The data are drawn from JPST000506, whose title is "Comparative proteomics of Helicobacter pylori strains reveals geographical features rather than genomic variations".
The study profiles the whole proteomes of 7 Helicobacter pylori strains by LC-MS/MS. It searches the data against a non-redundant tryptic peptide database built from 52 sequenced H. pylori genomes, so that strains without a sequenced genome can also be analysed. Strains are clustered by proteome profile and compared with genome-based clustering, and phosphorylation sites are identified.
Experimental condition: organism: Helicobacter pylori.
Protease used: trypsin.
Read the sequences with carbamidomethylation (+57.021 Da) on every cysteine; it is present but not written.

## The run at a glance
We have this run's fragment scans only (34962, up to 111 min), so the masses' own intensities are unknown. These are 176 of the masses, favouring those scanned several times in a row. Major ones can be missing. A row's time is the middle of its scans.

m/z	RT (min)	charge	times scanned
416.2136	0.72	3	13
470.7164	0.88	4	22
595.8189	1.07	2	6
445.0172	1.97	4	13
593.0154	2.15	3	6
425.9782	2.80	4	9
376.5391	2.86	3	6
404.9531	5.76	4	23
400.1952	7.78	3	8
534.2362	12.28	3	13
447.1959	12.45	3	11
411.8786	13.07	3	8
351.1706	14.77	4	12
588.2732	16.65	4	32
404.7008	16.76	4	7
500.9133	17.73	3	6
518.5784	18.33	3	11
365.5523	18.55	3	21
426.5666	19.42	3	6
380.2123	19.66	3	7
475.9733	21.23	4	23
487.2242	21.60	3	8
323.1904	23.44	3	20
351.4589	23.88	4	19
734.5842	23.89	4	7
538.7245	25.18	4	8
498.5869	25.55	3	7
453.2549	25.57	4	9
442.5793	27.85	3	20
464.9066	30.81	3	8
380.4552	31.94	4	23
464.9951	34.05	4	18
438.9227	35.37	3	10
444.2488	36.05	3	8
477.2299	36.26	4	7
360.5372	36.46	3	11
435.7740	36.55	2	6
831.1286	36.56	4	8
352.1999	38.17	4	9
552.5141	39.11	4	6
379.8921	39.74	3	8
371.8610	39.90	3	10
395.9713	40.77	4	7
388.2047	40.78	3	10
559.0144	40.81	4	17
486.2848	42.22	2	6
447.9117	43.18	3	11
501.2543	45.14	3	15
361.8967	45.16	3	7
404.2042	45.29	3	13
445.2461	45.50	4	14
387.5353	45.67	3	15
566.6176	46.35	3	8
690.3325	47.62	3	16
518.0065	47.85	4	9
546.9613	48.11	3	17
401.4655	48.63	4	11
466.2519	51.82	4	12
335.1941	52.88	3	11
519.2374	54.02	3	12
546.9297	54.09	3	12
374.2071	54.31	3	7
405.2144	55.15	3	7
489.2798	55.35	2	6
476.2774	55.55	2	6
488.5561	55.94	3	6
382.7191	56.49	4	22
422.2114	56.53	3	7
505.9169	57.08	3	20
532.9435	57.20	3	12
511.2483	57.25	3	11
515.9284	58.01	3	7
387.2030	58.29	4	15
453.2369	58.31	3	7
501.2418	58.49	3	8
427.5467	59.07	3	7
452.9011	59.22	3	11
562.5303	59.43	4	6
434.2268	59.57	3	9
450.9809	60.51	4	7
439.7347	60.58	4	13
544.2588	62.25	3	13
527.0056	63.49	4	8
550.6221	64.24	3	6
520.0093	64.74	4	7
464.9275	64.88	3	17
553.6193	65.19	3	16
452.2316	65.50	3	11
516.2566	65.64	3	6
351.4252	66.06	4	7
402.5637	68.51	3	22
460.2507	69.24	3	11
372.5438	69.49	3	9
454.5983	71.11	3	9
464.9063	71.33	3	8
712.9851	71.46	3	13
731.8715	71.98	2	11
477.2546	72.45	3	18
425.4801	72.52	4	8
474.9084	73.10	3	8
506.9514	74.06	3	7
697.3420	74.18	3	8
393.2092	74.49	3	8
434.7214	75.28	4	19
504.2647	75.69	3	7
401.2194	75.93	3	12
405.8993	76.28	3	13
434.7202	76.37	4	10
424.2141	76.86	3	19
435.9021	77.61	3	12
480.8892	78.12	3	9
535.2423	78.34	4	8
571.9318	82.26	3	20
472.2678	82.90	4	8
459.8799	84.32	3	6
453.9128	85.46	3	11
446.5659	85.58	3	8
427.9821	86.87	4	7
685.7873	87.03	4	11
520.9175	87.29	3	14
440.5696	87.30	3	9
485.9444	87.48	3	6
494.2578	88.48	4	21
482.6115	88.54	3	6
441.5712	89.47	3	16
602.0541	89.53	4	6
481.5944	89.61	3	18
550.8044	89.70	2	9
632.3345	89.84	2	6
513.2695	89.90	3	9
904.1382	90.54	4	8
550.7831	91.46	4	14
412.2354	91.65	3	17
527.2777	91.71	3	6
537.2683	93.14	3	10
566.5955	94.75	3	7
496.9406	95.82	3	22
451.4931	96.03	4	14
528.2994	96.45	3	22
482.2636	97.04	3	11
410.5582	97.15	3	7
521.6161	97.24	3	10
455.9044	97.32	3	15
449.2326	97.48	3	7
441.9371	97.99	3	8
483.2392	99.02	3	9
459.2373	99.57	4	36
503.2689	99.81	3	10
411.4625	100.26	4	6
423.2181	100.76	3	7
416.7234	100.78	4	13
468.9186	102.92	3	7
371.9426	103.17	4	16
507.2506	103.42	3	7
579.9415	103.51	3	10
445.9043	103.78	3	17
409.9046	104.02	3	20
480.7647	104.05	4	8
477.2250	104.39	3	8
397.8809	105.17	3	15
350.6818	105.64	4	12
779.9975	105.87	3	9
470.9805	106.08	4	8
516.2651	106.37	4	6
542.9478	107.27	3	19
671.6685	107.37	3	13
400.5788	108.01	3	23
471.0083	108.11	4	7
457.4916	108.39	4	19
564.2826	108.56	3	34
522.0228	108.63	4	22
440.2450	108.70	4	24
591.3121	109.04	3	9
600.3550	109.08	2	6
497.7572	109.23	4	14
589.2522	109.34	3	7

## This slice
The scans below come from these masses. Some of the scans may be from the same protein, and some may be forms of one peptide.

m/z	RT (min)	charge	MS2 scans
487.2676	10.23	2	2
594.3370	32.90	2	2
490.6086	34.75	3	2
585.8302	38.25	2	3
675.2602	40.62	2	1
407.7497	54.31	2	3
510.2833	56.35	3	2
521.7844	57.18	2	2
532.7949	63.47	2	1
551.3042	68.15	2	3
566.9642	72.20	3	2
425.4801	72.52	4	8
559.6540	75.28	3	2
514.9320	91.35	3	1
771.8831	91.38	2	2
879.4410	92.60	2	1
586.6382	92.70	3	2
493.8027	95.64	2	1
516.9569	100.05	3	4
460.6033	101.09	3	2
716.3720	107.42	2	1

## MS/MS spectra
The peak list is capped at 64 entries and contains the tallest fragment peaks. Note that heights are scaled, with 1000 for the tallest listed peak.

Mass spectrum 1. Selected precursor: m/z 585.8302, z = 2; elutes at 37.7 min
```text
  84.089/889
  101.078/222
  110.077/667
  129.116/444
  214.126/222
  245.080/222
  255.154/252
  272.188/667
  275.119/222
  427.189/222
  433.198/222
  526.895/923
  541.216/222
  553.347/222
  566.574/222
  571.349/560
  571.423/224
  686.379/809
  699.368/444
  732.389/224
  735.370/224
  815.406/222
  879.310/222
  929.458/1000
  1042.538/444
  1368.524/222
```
Annotation: y_5 at 571.349, y_6 +D at 686.379, y_7 +E at 815.406, y_8 +N at 929.458, y_9 +L at 1042.538, b_6 at 699.368, y_5-H2O at 553.347
Potential peptides:
- KLNEDVTVPR	99%
Source protein: Glycolate oxidase subunit GlcD (B0X64_07505, A0A4Y4XIH6)

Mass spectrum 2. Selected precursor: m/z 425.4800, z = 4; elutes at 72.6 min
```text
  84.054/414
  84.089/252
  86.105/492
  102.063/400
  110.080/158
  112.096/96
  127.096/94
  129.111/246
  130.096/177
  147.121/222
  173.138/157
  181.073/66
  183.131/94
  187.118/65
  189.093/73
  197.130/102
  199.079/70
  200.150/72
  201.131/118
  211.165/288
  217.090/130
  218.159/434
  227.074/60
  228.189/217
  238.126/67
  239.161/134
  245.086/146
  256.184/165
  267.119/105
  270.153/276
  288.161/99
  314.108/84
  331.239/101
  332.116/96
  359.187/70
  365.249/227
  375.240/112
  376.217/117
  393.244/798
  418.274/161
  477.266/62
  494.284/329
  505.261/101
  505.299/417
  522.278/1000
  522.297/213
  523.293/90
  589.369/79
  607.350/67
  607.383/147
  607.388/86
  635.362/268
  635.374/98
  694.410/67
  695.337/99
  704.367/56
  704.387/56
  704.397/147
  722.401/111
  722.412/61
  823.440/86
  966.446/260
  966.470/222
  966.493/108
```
Annotation: y_3 +IAK at 331.239, y_4 +S at 418.274, y_5 +S at 505.299, b_3 +RVH at 393.244, b_4 +E at 522.278, b_5 +L at 635.362, b_6 +S at 722.401, b_8 +ED at 966.470, b_3-NH3 at 376.217, b_4-NH3 at 505.261, b_6-H2O at 704.387, a_1 at 129.111, a_3 at 365.249, a_4 at 494.284
Potential peptides:
- RVHELSEDEVSSIAK	99%
Source protein: Small ribosomal subunit protein uS13 (rpsM, P56020)

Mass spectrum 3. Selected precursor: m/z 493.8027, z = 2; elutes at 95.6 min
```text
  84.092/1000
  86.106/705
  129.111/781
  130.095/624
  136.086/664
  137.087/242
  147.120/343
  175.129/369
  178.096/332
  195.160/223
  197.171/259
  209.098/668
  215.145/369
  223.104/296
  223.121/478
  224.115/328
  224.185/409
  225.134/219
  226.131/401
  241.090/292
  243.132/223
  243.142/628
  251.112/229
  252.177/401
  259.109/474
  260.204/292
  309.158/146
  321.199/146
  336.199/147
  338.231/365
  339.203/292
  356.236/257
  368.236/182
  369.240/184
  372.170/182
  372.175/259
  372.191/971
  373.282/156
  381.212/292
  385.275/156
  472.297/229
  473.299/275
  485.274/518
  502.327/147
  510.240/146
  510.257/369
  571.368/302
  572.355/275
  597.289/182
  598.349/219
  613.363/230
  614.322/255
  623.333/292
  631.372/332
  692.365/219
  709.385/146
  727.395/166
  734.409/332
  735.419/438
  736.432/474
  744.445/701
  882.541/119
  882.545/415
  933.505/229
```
Annotation: y_3 +ILK at 373.282, y_4 +E at 502.327, y_5 +E at 631.372, y_6 +L at 744.445, b_2 +NK at 243.142, b_3 +L at 356.236, b_4 +E at 485.274, b_5 +E at 614.322, b_6 +I at 727.395, y_5-H2O at 613.363, b_2-H2O at 225.134, b_3-NH3 at 339.203, b_5-NH3 at 597.289, b_6-H2O at 709.385
Potential peptides:
- NKLEEILK	98%
Source protein: Carbamoyl phosphate synthase small chain (carA, A0ABD7CDD1)

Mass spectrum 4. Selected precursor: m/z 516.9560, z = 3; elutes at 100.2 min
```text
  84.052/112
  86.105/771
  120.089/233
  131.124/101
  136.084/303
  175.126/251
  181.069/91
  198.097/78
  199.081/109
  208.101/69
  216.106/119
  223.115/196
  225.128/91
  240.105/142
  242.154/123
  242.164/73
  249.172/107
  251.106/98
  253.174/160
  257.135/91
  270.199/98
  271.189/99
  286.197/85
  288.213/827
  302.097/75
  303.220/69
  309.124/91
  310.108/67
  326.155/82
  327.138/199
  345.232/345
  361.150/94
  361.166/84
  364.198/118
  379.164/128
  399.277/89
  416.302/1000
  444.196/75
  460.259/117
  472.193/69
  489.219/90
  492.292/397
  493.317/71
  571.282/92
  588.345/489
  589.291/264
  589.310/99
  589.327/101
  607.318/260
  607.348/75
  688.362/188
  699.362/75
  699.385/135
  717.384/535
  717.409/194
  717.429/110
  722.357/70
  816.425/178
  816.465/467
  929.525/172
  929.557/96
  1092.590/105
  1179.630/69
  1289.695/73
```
Annotation: y_3 +LRK at 416.302, y_5 +GD at 588.345, y_6 +E at 717.384, y_7 +V at 816.465, y_8 +L at 929.557, y_9 +Y at 1092.590, y_10 +S at 1179.630, b_2 +IQ at 242.154, y_3-NH3 at 399.277, y_6-H2O at 699.385, y_11-H2O at 1289.695, b_2-NH3 at 225.128, internal EGD at 302.097, internal QSY-H2O at 361.150, internal QSY at 379.164
Potential peptides:
- IQQSYLVEGDLRK	99%
Source protein: Small ribosomal subunit protein uS13 (rpsM, P56020)

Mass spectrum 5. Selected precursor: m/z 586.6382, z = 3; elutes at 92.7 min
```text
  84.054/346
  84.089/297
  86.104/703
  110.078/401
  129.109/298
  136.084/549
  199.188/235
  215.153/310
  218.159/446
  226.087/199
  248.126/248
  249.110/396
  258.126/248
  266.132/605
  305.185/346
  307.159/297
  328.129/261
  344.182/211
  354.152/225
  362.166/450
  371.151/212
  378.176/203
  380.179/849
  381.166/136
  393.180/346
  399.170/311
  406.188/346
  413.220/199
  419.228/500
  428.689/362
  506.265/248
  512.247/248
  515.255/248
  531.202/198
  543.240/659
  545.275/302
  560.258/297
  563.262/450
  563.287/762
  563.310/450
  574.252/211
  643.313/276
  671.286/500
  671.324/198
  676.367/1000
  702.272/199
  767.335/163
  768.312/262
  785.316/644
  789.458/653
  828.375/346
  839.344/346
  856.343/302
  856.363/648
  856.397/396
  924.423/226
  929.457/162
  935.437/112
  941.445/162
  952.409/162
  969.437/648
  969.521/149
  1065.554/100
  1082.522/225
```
Annotation: y_3 +SAK at 305.185, y_5 +GG at 419.228, y_6 +S at 506.265, y_7 +G at 563.287, y_8 +L at 676.367, y_9 +I at 789.458, b_2 +HQ at 266.132, b_4 +NY at 543.240, b_5 +Q at 671.286, b_6^2 +N at 393.180, b_7 +A at 856.363, b_7^2 at 428.689, b_8 +L at 969.437, b_9 +I at 1082.522, y_7-H2O at 545.275, b_3-H2O at 362.166, b_6-H2O at 767.335, b_6-NH3 at 768.312, b_7-NH3 at 839.344, b_8-NH3 at 952.409
Potential peptides:
- HQNYQNALILGSGGSAK	99%
Source protein: Shikimate dehydrogenase (NADP(+)) (aroE, A0A1A9HC25)

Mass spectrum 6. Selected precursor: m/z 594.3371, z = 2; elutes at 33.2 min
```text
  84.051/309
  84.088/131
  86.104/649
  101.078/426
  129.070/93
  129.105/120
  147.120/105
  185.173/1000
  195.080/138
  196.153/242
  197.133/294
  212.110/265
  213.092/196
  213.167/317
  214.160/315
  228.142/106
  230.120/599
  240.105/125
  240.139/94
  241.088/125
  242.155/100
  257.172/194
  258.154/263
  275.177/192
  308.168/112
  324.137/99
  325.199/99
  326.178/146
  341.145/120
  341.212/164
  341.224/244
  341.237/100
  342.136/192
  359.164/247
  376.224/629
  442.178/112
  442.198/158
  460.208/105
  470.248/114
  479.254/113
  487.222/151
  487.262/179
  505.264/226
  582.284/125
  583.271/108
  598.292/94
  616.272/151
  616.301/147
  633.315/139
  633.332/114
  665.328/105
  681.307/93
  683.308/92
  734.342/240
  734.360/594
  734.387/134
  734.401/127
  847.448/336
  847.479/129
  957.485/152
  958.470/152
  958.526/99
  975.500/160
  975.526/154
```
Annotation: y_2 +QK at 275.177, y_3 +T at 376.224, y_4 +E at 505.264, y_5 +Q at 633.315, y_6 +T at 734.360, y_7 +I at 847.448, y_8 +Q at 975.500, b_3 +LVQ at 341.224, y_5-NH3 at 616.301, y_8-H2O at 957.485, y_8-NH3 at 958.470, y_8-H2O^2 at 479.254
Potential peptides:
- LVQITQETQK	99%
Source protein: Methyl-accepting chemotaxis protein TlpB (tlpB, A0A7K1NYX8)

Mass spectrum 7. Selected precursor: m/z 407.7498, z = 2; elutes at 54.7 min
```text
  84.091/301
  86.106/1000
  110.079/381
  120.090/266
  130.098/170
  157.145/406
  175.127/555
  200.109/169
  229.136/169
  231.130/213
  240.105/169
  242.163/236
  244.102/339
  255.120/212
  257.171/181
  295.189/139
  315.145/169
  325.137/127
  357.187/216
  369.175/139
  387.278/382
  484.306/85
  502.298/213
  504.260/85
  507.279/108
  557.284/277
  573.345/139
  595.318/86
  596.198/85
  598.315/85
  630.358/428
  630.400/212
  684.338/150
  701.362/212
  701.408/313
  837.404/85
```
Annotation: y_3 +LVR at 387.278, y_4 +D at 502.298, y_5 +A at 573.345, y_6 +G at 630.358, y_7 +A at 701.408
Potential peptides:
- LAGADLVR	99%
Source protein: 4-hydroxy-3-methylbut-2-en-1-yl diphosphate synthase (flavodoxin) (ispG, O25342)

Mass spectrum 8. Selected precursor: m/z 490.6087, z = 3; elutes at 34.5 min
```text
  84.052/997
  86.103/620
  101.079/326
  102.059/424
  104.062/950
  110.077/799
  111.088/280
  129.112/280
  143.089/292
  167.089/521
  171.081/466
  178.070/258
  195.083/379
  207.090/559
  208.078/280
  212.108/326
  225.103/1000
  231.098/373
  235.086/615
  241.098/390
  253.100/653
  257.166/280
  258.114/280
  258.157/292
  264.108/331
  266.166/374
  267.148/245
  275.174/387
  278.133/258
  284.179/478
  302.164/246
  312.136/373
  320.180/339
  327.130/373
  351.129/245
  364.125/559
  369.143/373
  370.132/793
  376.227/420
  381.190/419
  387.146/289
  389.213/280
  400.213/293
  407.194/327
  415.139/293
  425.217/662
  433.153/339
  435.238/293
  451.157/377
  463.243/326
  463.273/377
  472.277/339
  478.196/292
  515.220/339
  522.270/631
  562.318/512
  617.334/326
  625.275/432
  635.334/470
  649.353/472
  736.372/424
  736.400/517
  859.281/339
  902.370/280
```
Annotation: y_2 +QK at 275.174, y_4 +ST at 463.243, y_5 +V at 562.318, y_6 +S at 649.353, y_7 +S at 736.372, y_12^2 at 635.334, b_4 at 425.217, b_5 +P at 522.270, b_6-H2O at 617.334
Potential peptides:
- ISHSPLVSSVSTQK	99%
Source protein: Carbamoyl phosphate synthase small chain (carA, A0ABD7CDD1)

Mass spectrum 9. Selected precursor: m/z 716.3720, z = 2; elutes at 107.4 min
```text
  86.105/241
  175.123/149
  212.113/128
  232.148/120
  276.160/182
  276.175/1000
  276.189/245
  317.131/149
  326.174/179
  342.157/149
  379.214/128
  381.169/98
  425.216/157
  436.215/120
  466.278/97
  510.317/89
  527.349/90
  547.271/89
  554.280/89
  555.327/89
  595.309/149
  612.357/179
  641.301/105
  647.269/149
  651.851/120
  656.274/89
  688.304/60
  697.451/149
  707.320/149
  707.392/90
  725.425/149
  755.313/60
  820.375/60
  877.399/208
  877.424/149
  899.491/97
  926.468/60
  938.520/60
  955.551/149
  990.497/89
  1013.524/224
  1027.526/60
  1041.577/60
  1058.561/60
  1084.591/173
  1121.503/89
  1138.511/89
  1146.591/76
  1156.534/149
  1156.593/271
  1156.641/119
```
Annotation: y_6 at 707.320, y_8 +GI at 877.424, y_9 +L at 990.497, y_11 +GV at 1146.591, y_12^2 +R at 651.851, b_5 at 555.327, b_6 +G at 612.357, b_7 +I at 725.425, b_11 at 1156.593, b_4-NH3 at 425.216, b_6-NH3 at 595.309, internal CGV at 317.131
Potential peptides:
- ERGVLGICGVDTR	99%
Source protein: Carbamoyl phosphate synthase small chain (carA, A0ABD7CDD1)

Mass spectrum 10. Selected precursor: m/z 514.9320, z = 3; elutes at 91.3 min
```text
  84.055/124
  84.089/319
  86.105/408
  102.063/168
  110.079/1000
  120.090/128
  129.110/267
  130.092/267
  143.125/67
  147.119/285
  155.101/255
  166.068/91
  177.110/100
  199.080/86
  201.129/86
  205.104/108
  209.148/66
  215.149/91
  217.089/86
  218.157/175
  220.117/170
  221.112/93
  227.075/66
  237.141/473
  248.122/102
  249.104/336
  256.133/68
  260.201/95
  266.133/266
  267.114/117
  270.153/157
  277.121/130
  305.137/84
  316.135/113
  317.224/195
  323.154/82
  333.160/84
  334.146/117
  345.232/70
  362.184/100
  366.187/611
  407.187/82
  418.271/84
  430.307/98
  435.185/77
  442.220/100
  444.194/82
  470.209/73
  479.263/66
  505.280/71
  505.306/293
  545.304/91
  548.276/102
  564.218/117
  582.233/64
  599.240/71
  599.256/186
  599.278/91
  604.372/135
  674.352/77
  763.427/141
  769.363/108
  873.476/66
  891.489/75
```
Annotation: y_4 at 418.271, y_5 +S at 505.306, y_6 +V at 604.372, b_2 +VH at 237.141, b_3 +E at 366.187, b_4 +L at 479.263, b_8^2 at 470.209, y_2-NH3 at 201.129, b_5-H2O at 548.276
Potential peptides:
- VHELSEDEVSSIAK	90%
Source protein: Small ribosomal subunit protein uS13 (rpsM, P56020)

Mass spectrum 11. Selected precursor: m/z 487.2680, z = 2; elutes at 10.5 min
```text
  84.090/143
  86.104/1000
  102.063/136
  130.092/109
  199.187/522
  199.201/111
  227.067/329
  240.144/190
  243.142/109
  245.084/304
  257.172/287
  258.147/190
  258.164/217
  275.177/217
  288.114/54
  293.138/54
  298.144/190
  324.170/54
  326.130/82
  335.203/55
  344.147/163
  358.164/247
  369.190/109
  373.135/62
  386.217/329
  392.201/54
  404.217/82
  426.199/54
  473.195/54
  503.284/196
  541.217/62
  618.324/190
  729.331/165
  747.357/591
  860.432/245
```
Annotation: y_2 +QK at 275.177, y_3 +E at 404.217, y_4 +V at 503.284, y_5 +D at 618.324, y_6 +E at 747.357, y_7 +I at 860.432, y_2-NH3 at 258.147, y_4-H2O^2 at 243.142, y_6-H2O at 729.331, internal EDV at 344.147, internal IED at 358.164
Potential peptides:
- IIEDVEQK	99%
Source protein: Enoyl-ACP reductase (HGK51_02195, A0ABD7CBZ4)

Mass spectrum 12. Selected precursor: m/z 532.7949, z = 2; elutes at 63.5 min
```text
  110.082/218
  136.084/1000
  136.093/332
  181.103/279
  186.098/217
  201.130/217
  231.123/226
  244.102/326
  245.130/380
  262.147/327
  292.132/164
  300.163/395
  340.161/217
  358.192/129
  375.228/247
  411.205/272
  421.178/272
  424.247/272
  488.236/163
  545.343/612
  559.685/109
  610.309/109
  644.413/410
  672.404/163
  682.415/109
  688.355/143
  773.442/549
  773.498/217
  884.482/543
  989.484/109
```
Annotation: y_2 +SR at 262.147, y_3 +I at 375.228, y_5 +AV at 545.343, y_6 +V at 644.413, y_7 +E at 773.442, b_2 +YQ at 292.132, b_3 +E at 421.178, y_8-NH3 at 884.482
Potential peptides:
- YQEVAVISR	80%
- YQEVAIVSR	20%
More than one peptide fits the precursor and some of the fragments.
Source protein: Tetraacyldisaccharide 4'-kinase (lpxK, A0ABD7CB72), if the peptide is right

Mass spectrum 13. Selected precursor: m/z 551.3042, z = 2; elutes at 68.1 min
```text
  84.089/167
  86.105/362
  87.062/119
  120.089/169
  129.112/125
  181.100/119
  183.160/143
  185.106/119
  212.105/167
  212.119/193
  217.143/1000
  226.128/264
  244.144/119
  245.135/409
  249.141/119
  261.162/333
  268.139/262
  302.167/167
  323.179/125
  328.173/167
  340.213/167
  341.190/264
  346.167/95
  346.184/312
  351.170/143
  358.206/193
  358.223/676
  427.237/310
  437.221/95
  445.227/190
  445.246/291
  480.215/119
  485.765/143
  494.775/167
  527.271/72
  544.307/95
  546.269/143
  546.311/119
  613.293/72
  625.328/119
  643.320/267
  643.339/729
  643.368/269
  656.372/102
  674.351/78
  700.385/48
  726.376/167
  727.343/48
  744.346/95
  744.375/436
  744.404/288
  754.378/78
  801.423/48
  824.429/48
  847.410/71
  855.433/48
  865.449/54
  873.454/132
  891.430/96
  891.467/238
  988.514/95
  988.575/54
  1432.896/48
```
Annotation: y_4 at 445.246, y_6 +PT at 643.339, y_7 +T at 744.375, y_8 +F at 891.467, y_9 +P at 988.514, b_3 +IPF at 358.206, b_7 at 744.404, y_4-H2O at 427.237, y_6-H2O at 625.328, y_8-H2O at 873.454, y_8-H2O^2 at 437.221, b_7-H2O at 726.376
Potential peptides:
- IPFTPTSPNK	99%
Source protein: Phosphatidate cytidylyltransferase (EGM89_03585, A0AB74KLT2)

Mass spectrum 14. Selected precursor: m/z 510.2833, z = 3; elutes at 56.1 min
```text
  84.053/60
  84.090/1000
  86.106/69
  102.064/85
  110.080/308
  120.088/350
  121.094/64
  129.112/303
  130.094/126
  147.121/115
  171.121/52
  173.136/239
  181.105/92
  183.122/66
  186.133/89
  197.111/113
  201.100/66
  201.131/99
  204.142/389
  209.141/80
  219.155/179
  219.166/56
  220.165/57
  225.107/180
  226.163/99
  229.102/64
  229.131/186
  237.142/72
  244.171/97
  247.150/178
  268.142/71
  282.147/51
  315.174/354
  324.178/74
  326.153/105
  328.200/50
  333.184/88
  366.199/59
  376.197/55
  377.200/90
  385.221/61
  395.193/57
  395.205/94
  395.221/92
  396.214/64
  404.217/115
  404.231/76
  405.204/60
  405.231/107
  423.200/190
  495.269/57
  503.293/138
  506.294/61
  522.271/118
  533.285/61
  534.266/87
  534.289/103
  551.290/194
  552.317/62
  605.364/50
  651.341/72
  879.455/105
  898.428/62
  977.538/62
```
Annotation: b_7^2 at 385.221, imm. R at 129.112
Potential peptides:
- EGARQKVQELQDK	35%
Source protein: Apolipoprotein A-I (APOA1, P15497, Bos taurus), a common contaminant, if the peptide is right

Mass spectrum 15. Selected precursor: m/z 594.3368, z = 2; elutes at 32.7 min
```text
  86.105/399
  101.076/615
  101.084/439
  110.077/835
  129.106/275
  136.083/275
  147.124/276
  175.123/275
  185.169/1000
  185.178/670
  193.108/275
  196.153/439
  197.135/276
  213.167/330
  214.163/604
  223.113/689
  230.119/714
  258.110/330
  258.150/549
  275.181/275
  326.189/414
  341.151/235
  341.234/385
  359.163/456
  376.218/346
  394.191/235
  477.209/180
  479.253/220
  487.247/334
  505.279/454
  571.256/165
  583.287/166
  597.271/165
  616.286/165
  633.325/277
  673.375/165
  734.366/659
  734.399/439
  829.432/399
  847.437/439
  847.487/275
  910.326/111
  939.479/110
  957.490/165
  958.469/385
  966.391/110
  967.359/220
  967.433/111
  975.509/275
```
Same precursor as scan 6. The peaks in common include scan 6's y_3, y_5, y_6 and y_8.
Annotation: y_3 +TQK at 376.218, y_5 +QE at 633.325, y_6 +T at 734.366, y_8 +QI at 975.509, y_4-H2O at 487.247, y_5-NH3 at 616.286, y_7-H2O at 829.432, y_8-H2O at 957.490, y_8-H2O^2 at 479.253
Potential peptides:
- LVQITQETQK	99%
Source protein: Methyl-accepting chemotaxis protein TlpB (tlpB, A0A7K1NYX8)

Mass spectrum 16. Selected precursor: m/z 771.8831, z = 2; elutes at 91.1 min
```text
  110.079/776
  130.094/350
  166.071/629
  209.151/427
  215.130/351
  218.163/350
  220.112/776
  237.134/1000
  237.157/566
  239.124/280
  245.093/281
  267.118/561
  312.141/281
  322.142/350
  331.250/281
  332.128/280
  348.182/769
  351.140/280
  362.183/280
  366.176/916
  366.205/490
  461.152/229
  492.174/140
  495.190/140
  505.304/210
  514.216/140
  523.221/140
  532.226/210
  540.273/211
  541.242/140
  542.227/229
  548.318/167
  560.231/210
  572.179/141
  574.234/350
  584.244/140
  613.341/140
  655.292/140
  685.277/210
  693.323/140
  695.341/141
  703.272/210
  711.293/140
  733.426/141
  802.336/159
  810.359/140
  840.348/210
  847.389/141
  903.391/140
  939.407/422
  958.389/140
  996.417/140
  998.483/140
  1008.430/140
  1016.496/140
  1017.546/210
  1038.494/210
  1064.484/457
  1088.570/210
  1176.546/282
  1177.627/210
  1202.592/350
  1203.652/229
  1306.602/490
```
Same neutral mass as scan 10, at another charge and at about the same time. Recurring here: scan 10's b_2, b_3 and y_5.
Annotation: y_5 at 505.304, b_2 +VH at 237.134, b_3 +E at 366.176, b_6 +LSE at 695.341, b_7 +D at 810.359, b_8 +E at 939.407, b_9 +V at 1038.494
Potential peptides:
- VHELSEDEVSSIAK	90%
Source protein: Small ribosomal subunit protein uS13 (rpsM, P56020)

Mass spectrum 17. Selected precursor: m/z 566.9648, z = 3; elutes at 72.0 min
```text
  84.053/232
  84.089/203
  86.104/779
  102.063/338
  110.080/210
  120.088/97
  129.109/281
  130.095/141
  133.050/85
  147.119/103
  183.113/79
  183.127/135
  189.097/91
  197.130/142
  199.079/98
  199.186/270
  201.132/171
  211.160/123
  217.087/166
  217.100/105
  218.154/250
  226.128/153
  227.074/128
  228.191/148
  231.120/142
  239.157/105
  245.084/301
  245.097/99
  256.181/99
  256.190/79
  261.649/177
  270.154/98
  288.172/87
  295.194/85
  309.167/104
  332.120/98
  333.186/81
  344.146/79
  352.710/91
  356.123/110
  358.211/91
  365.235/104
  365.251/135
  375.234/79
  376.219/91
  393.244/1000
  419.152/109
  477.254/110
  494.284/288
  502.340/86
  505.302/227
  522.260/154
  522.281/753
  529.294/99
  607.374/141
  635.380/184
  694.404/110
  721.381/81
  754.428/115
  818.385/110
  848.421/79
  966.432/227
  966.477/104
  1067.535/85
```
Same neutral mass as scan 2, in a different charge state. Shared peaks include scan 2's b_3, b_4, b_8 and y_5.
Annotation: y_2 +AK at 218.154, y_5 +SSI at 505.302, y_8 +DEV at 848.421, b_2 +RV at 256.181, b_3 +H at 393.244, b_4 +E at 522.281, b_4^2 at 261.649, b_8 at 966.477, y_7-H2O^2 at 358.211, b_3-H2O at 375.234, b_3-NH3 at 376.219, a_3 at 365.235, a_4 at 494.284
Potential peptides:
- RVHELSEDEVSSIAK	90%
Source protein: Small ribosomal subunit protein uS13 (rpsM, P56020)

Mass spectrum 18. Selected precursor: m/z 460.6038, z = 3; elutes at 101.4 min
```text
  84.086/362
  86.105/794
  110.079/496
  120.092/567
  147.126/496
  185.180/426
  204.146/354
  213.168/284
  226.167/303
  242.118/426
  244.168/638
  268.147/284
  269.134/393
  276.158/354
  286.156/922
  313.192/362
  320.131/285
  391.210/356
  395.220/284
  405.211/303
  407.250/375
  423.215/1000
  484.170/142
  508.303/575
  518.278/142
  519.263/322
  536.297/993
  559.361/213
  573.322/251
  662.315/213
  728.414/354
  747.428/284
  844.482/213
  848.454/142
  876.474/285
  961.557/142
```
Annotation: y_2 +PK at 244.168, y_7 at 747.428, y_8 +P at 844.482, b_2 +ER at 286.156, b_3 +H at 423.215, b_4 +L at 536.297, b_8 at 876.474, b_2-H2O at 268.147, b_4-H2O at 518.278, b_4-NH3 at 519.263, a_3 at 395.220, a_4 at 508.303
Potential peptides:
- ERHLPSGVIFPK	99%
Source protein: Glycolate oxidase subunit GlcD (B0X64_07505, A0A4Y4XIH6)

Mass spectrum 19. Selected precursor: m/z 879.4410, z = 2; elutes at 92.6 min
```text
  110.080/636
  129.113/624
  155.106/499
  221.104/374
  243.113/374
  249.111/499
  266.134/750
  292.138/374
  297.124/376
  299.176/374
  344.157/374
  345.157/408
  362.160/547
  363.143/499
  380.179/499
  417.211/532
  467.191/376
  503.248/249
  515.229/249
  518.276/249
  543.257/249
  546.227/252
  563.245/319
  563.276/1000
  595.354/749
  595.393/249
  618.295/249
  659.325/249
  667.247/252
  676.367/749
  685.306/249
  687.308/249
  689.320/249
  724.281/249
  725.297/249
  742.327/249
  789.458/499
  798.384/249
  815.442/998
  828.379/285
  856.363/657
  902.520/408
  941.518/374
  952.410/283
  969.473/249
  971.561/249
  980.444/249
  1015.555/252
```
Same neutral mass as scan 5, in a different charge state and at about the same time. The peaks in common include that scan's b_7, y_7, y_8 and y_9.
Annotation: y_7 at 563.276, y_8 +L at 676.367, y_9 +I at 789.458, y_10 +L at 902.520, b_7 at 856.363, y_8-NH3 at 659.325, b_3-H2O at 362.160, b_3-NH3 at 363.143, b_8-NH3 at 952.410
Potential peptides:
- HQNYQNALILGSGGSAK	90%
Source protein: Shikimate dehydrogenase (NADP(+)) (aroE, A0A1A9HC25)

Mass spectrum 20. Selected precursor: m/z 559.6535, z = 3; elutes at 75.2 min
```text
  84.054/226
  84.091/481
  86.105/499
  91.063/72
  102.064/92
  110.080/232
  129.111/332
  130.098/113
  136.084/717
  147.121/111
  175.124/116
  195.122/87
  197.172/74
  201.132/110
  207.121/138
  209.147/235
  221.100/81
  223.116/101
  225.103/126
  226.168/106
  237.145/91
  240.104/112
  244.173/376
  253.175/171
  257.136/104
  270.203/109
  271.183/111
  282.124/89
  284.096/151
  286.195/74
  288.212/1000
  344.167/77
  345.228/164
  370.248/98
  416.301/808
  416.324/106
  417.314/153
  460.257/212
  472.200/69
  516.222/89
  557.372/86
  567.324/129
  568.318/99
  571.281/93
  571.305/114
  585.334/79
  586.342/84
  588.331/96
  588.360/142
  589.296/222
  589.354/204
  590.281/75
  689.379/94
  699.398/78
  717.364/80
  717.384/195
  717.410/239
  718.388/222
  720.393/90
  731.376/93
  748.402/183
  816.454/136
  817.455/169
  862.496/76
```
Compared with scan 4, this peptide measures about 128.09 Da heavier. Recurring here: scan 4's y_3, y_6 and y_7. Moved by the same mass: that scan's b_2 to 370.248 (b_3 here).
Annotation: y_3 +LRK at 416.301, y_6 +EGD at 717.384, y_7 +V at 816.454, y_12^2 at 718.388, b_3 +KIQ at 370.248, b_5 +QS at 585.334, b_6 +Y at 748.402, b_5-H2O at 567.324, b_5-NH3 at 568.318, b_6-NH3 at 731.376
Potential peptides:
- KIQQSYLVEGDLRK	99%
Source protein: Small ribosomal subunit protein uS13 (rpsM, P56020)

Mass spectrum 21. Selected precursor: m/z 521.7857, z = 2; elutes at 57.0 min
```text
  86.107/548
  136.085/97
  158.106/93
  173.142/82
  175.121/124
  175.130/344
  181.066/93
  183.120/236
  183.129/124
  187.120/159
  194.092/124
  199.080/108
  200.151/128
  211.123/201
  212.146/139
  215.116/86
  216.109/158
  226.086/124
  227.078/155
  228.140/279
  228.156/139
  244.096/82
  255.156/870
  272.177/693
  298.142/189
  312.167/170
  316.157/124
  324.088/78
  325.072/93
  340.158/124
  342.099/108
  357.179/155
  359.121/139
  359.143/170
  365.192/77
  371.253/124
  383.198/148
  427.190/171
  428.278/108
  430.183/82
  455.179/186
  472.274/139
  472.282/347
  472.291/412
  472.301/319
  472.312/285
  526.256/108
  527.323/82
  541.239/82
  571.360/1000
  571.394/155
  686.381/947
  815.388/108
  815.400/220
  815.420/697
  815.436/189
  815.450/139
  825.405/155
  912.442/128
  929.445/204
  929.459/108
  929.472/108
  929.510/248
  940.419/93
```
Against scan 1, the neutral mass is about 128.09 Da lighter. The peaks in common include scan 1's y_5, y_6, y_7 and y_8.
Annotation: y_1 +R at 175.121, y_2 +P at 272.177, y_4 +TV at 472.291, y_5 +V at 571.360, y_6 +D at 686.381, y_7 +E at 815.420, y_8 +N at 929.472, b_2 +LN at 228.140, b_3 +E at 357.179, y_8-NH3 at 912.442, b_3-NH3 at 340.158, b_4-NH3 at 455.179, internal NED at 359.121
Potential peptides:
- LNEDVTVPR	99%
Source protein: Glycolate oxidase subunit GlcD (B0X64_07505, A0A4Y4XIH6)

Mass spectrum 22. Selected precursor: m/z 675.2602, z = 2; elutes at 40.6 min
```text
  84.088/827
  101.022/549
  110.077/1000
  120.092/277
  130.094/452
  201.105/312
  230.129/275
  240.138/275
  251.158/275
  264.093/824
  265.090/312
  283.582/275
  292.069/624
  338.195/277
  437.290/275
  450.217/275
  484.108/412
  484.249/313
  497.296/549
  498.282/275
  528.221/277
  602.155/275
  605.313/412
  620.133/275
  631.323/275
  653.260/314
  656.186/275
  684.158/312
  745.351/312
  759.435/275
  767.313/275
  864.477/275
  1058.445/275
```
Annotation: none
Potential peptides: not identified

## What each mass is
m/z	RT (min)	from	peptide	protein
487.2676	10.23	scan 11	IIEDVEQK	Enoyl-ACP reductase (A0ABD7CBZ4)
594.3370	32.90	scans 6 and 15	LVQITQETQK	tlpB
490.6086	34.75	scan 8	ISHSPLVSSVSTQK	carA
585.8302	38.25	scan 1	KLNEDVTVPR	Glycolate oxidase subunit GlcD (A0A4Y4XIH6)
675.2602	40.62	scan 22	unassigned	-
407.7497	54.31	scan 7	LAGADLVR	ispG
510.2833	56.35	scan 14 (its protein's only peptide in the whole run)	EGARQKVQELQDK (only a guess)	APOA1 of Bos taurus, a contaminant, if the peptide is right (rests on one peptide)
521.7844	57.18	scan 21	LNEDVTVPR	Glycolate oxidase subunit GlcD (A0A4Y4XIH6)
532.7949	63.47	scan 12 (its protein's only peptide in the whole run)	YQEVAVISR (uncertain)	lpxK, if the peptide is right (rests on one peptide)
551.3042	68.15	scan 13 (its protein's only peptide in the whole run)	IPFTPTSPNK	Phosphatidate cytidylyltransferase (A0AB74KLT2) (rests on one peptide)
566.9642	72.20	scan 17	RVHELSEDEVSSIAK	rpsM
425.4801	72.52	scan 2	RVHELSEDEVSSIAK	rpsM
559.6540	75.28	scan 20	KIQQSYLVEGDLRK	rpsM
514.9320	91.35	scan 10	VHELSEDEVSSIAK	rpsM
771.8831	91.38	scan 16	VHELSEDEVSSIAK	rpsM
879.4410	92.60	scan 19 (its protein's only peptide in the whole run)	HQNYQNALILGSGGSAK	aroE (rests on one peptide)
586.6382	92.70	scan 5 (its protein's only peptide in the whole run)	HQNYQNALILGSGGSAK	aroE (rests on one peptide)
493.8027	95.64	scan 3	NKLEEILK	carA
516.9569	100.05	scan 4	IQQSYLVEGDLRK	rpsM
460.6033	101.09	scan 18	ERHLPSGVIFPK	Glycolate oxidase subunit GlcD (A0A4Y4XIH6)
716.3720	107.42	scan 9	ERGVLGICGVDTR	carA

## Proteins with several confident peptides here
- Scans 1, 18 and 21: 3 peptides of Glycolate oxidase subunit GlcD (B0X64_07505, A0A4Y4XIH6). These scans cover residues 36-47 and 338-347 of its 459 residues.
- Scans 2, 4, 10, 16, 17 and 20: 4 peptides of Small ribosomal subunit protein uS13 (rpsM, P56020). These scans cover residues 44-72 of its 120 residues.
- Scans 3, 8 and 9: 3 peptides of Carbamoyl phosphate synthase small chain (carA, A0ABD7CDD1). These scans cover residues 100-112, 136-143 and 148-161 of its 375 residues.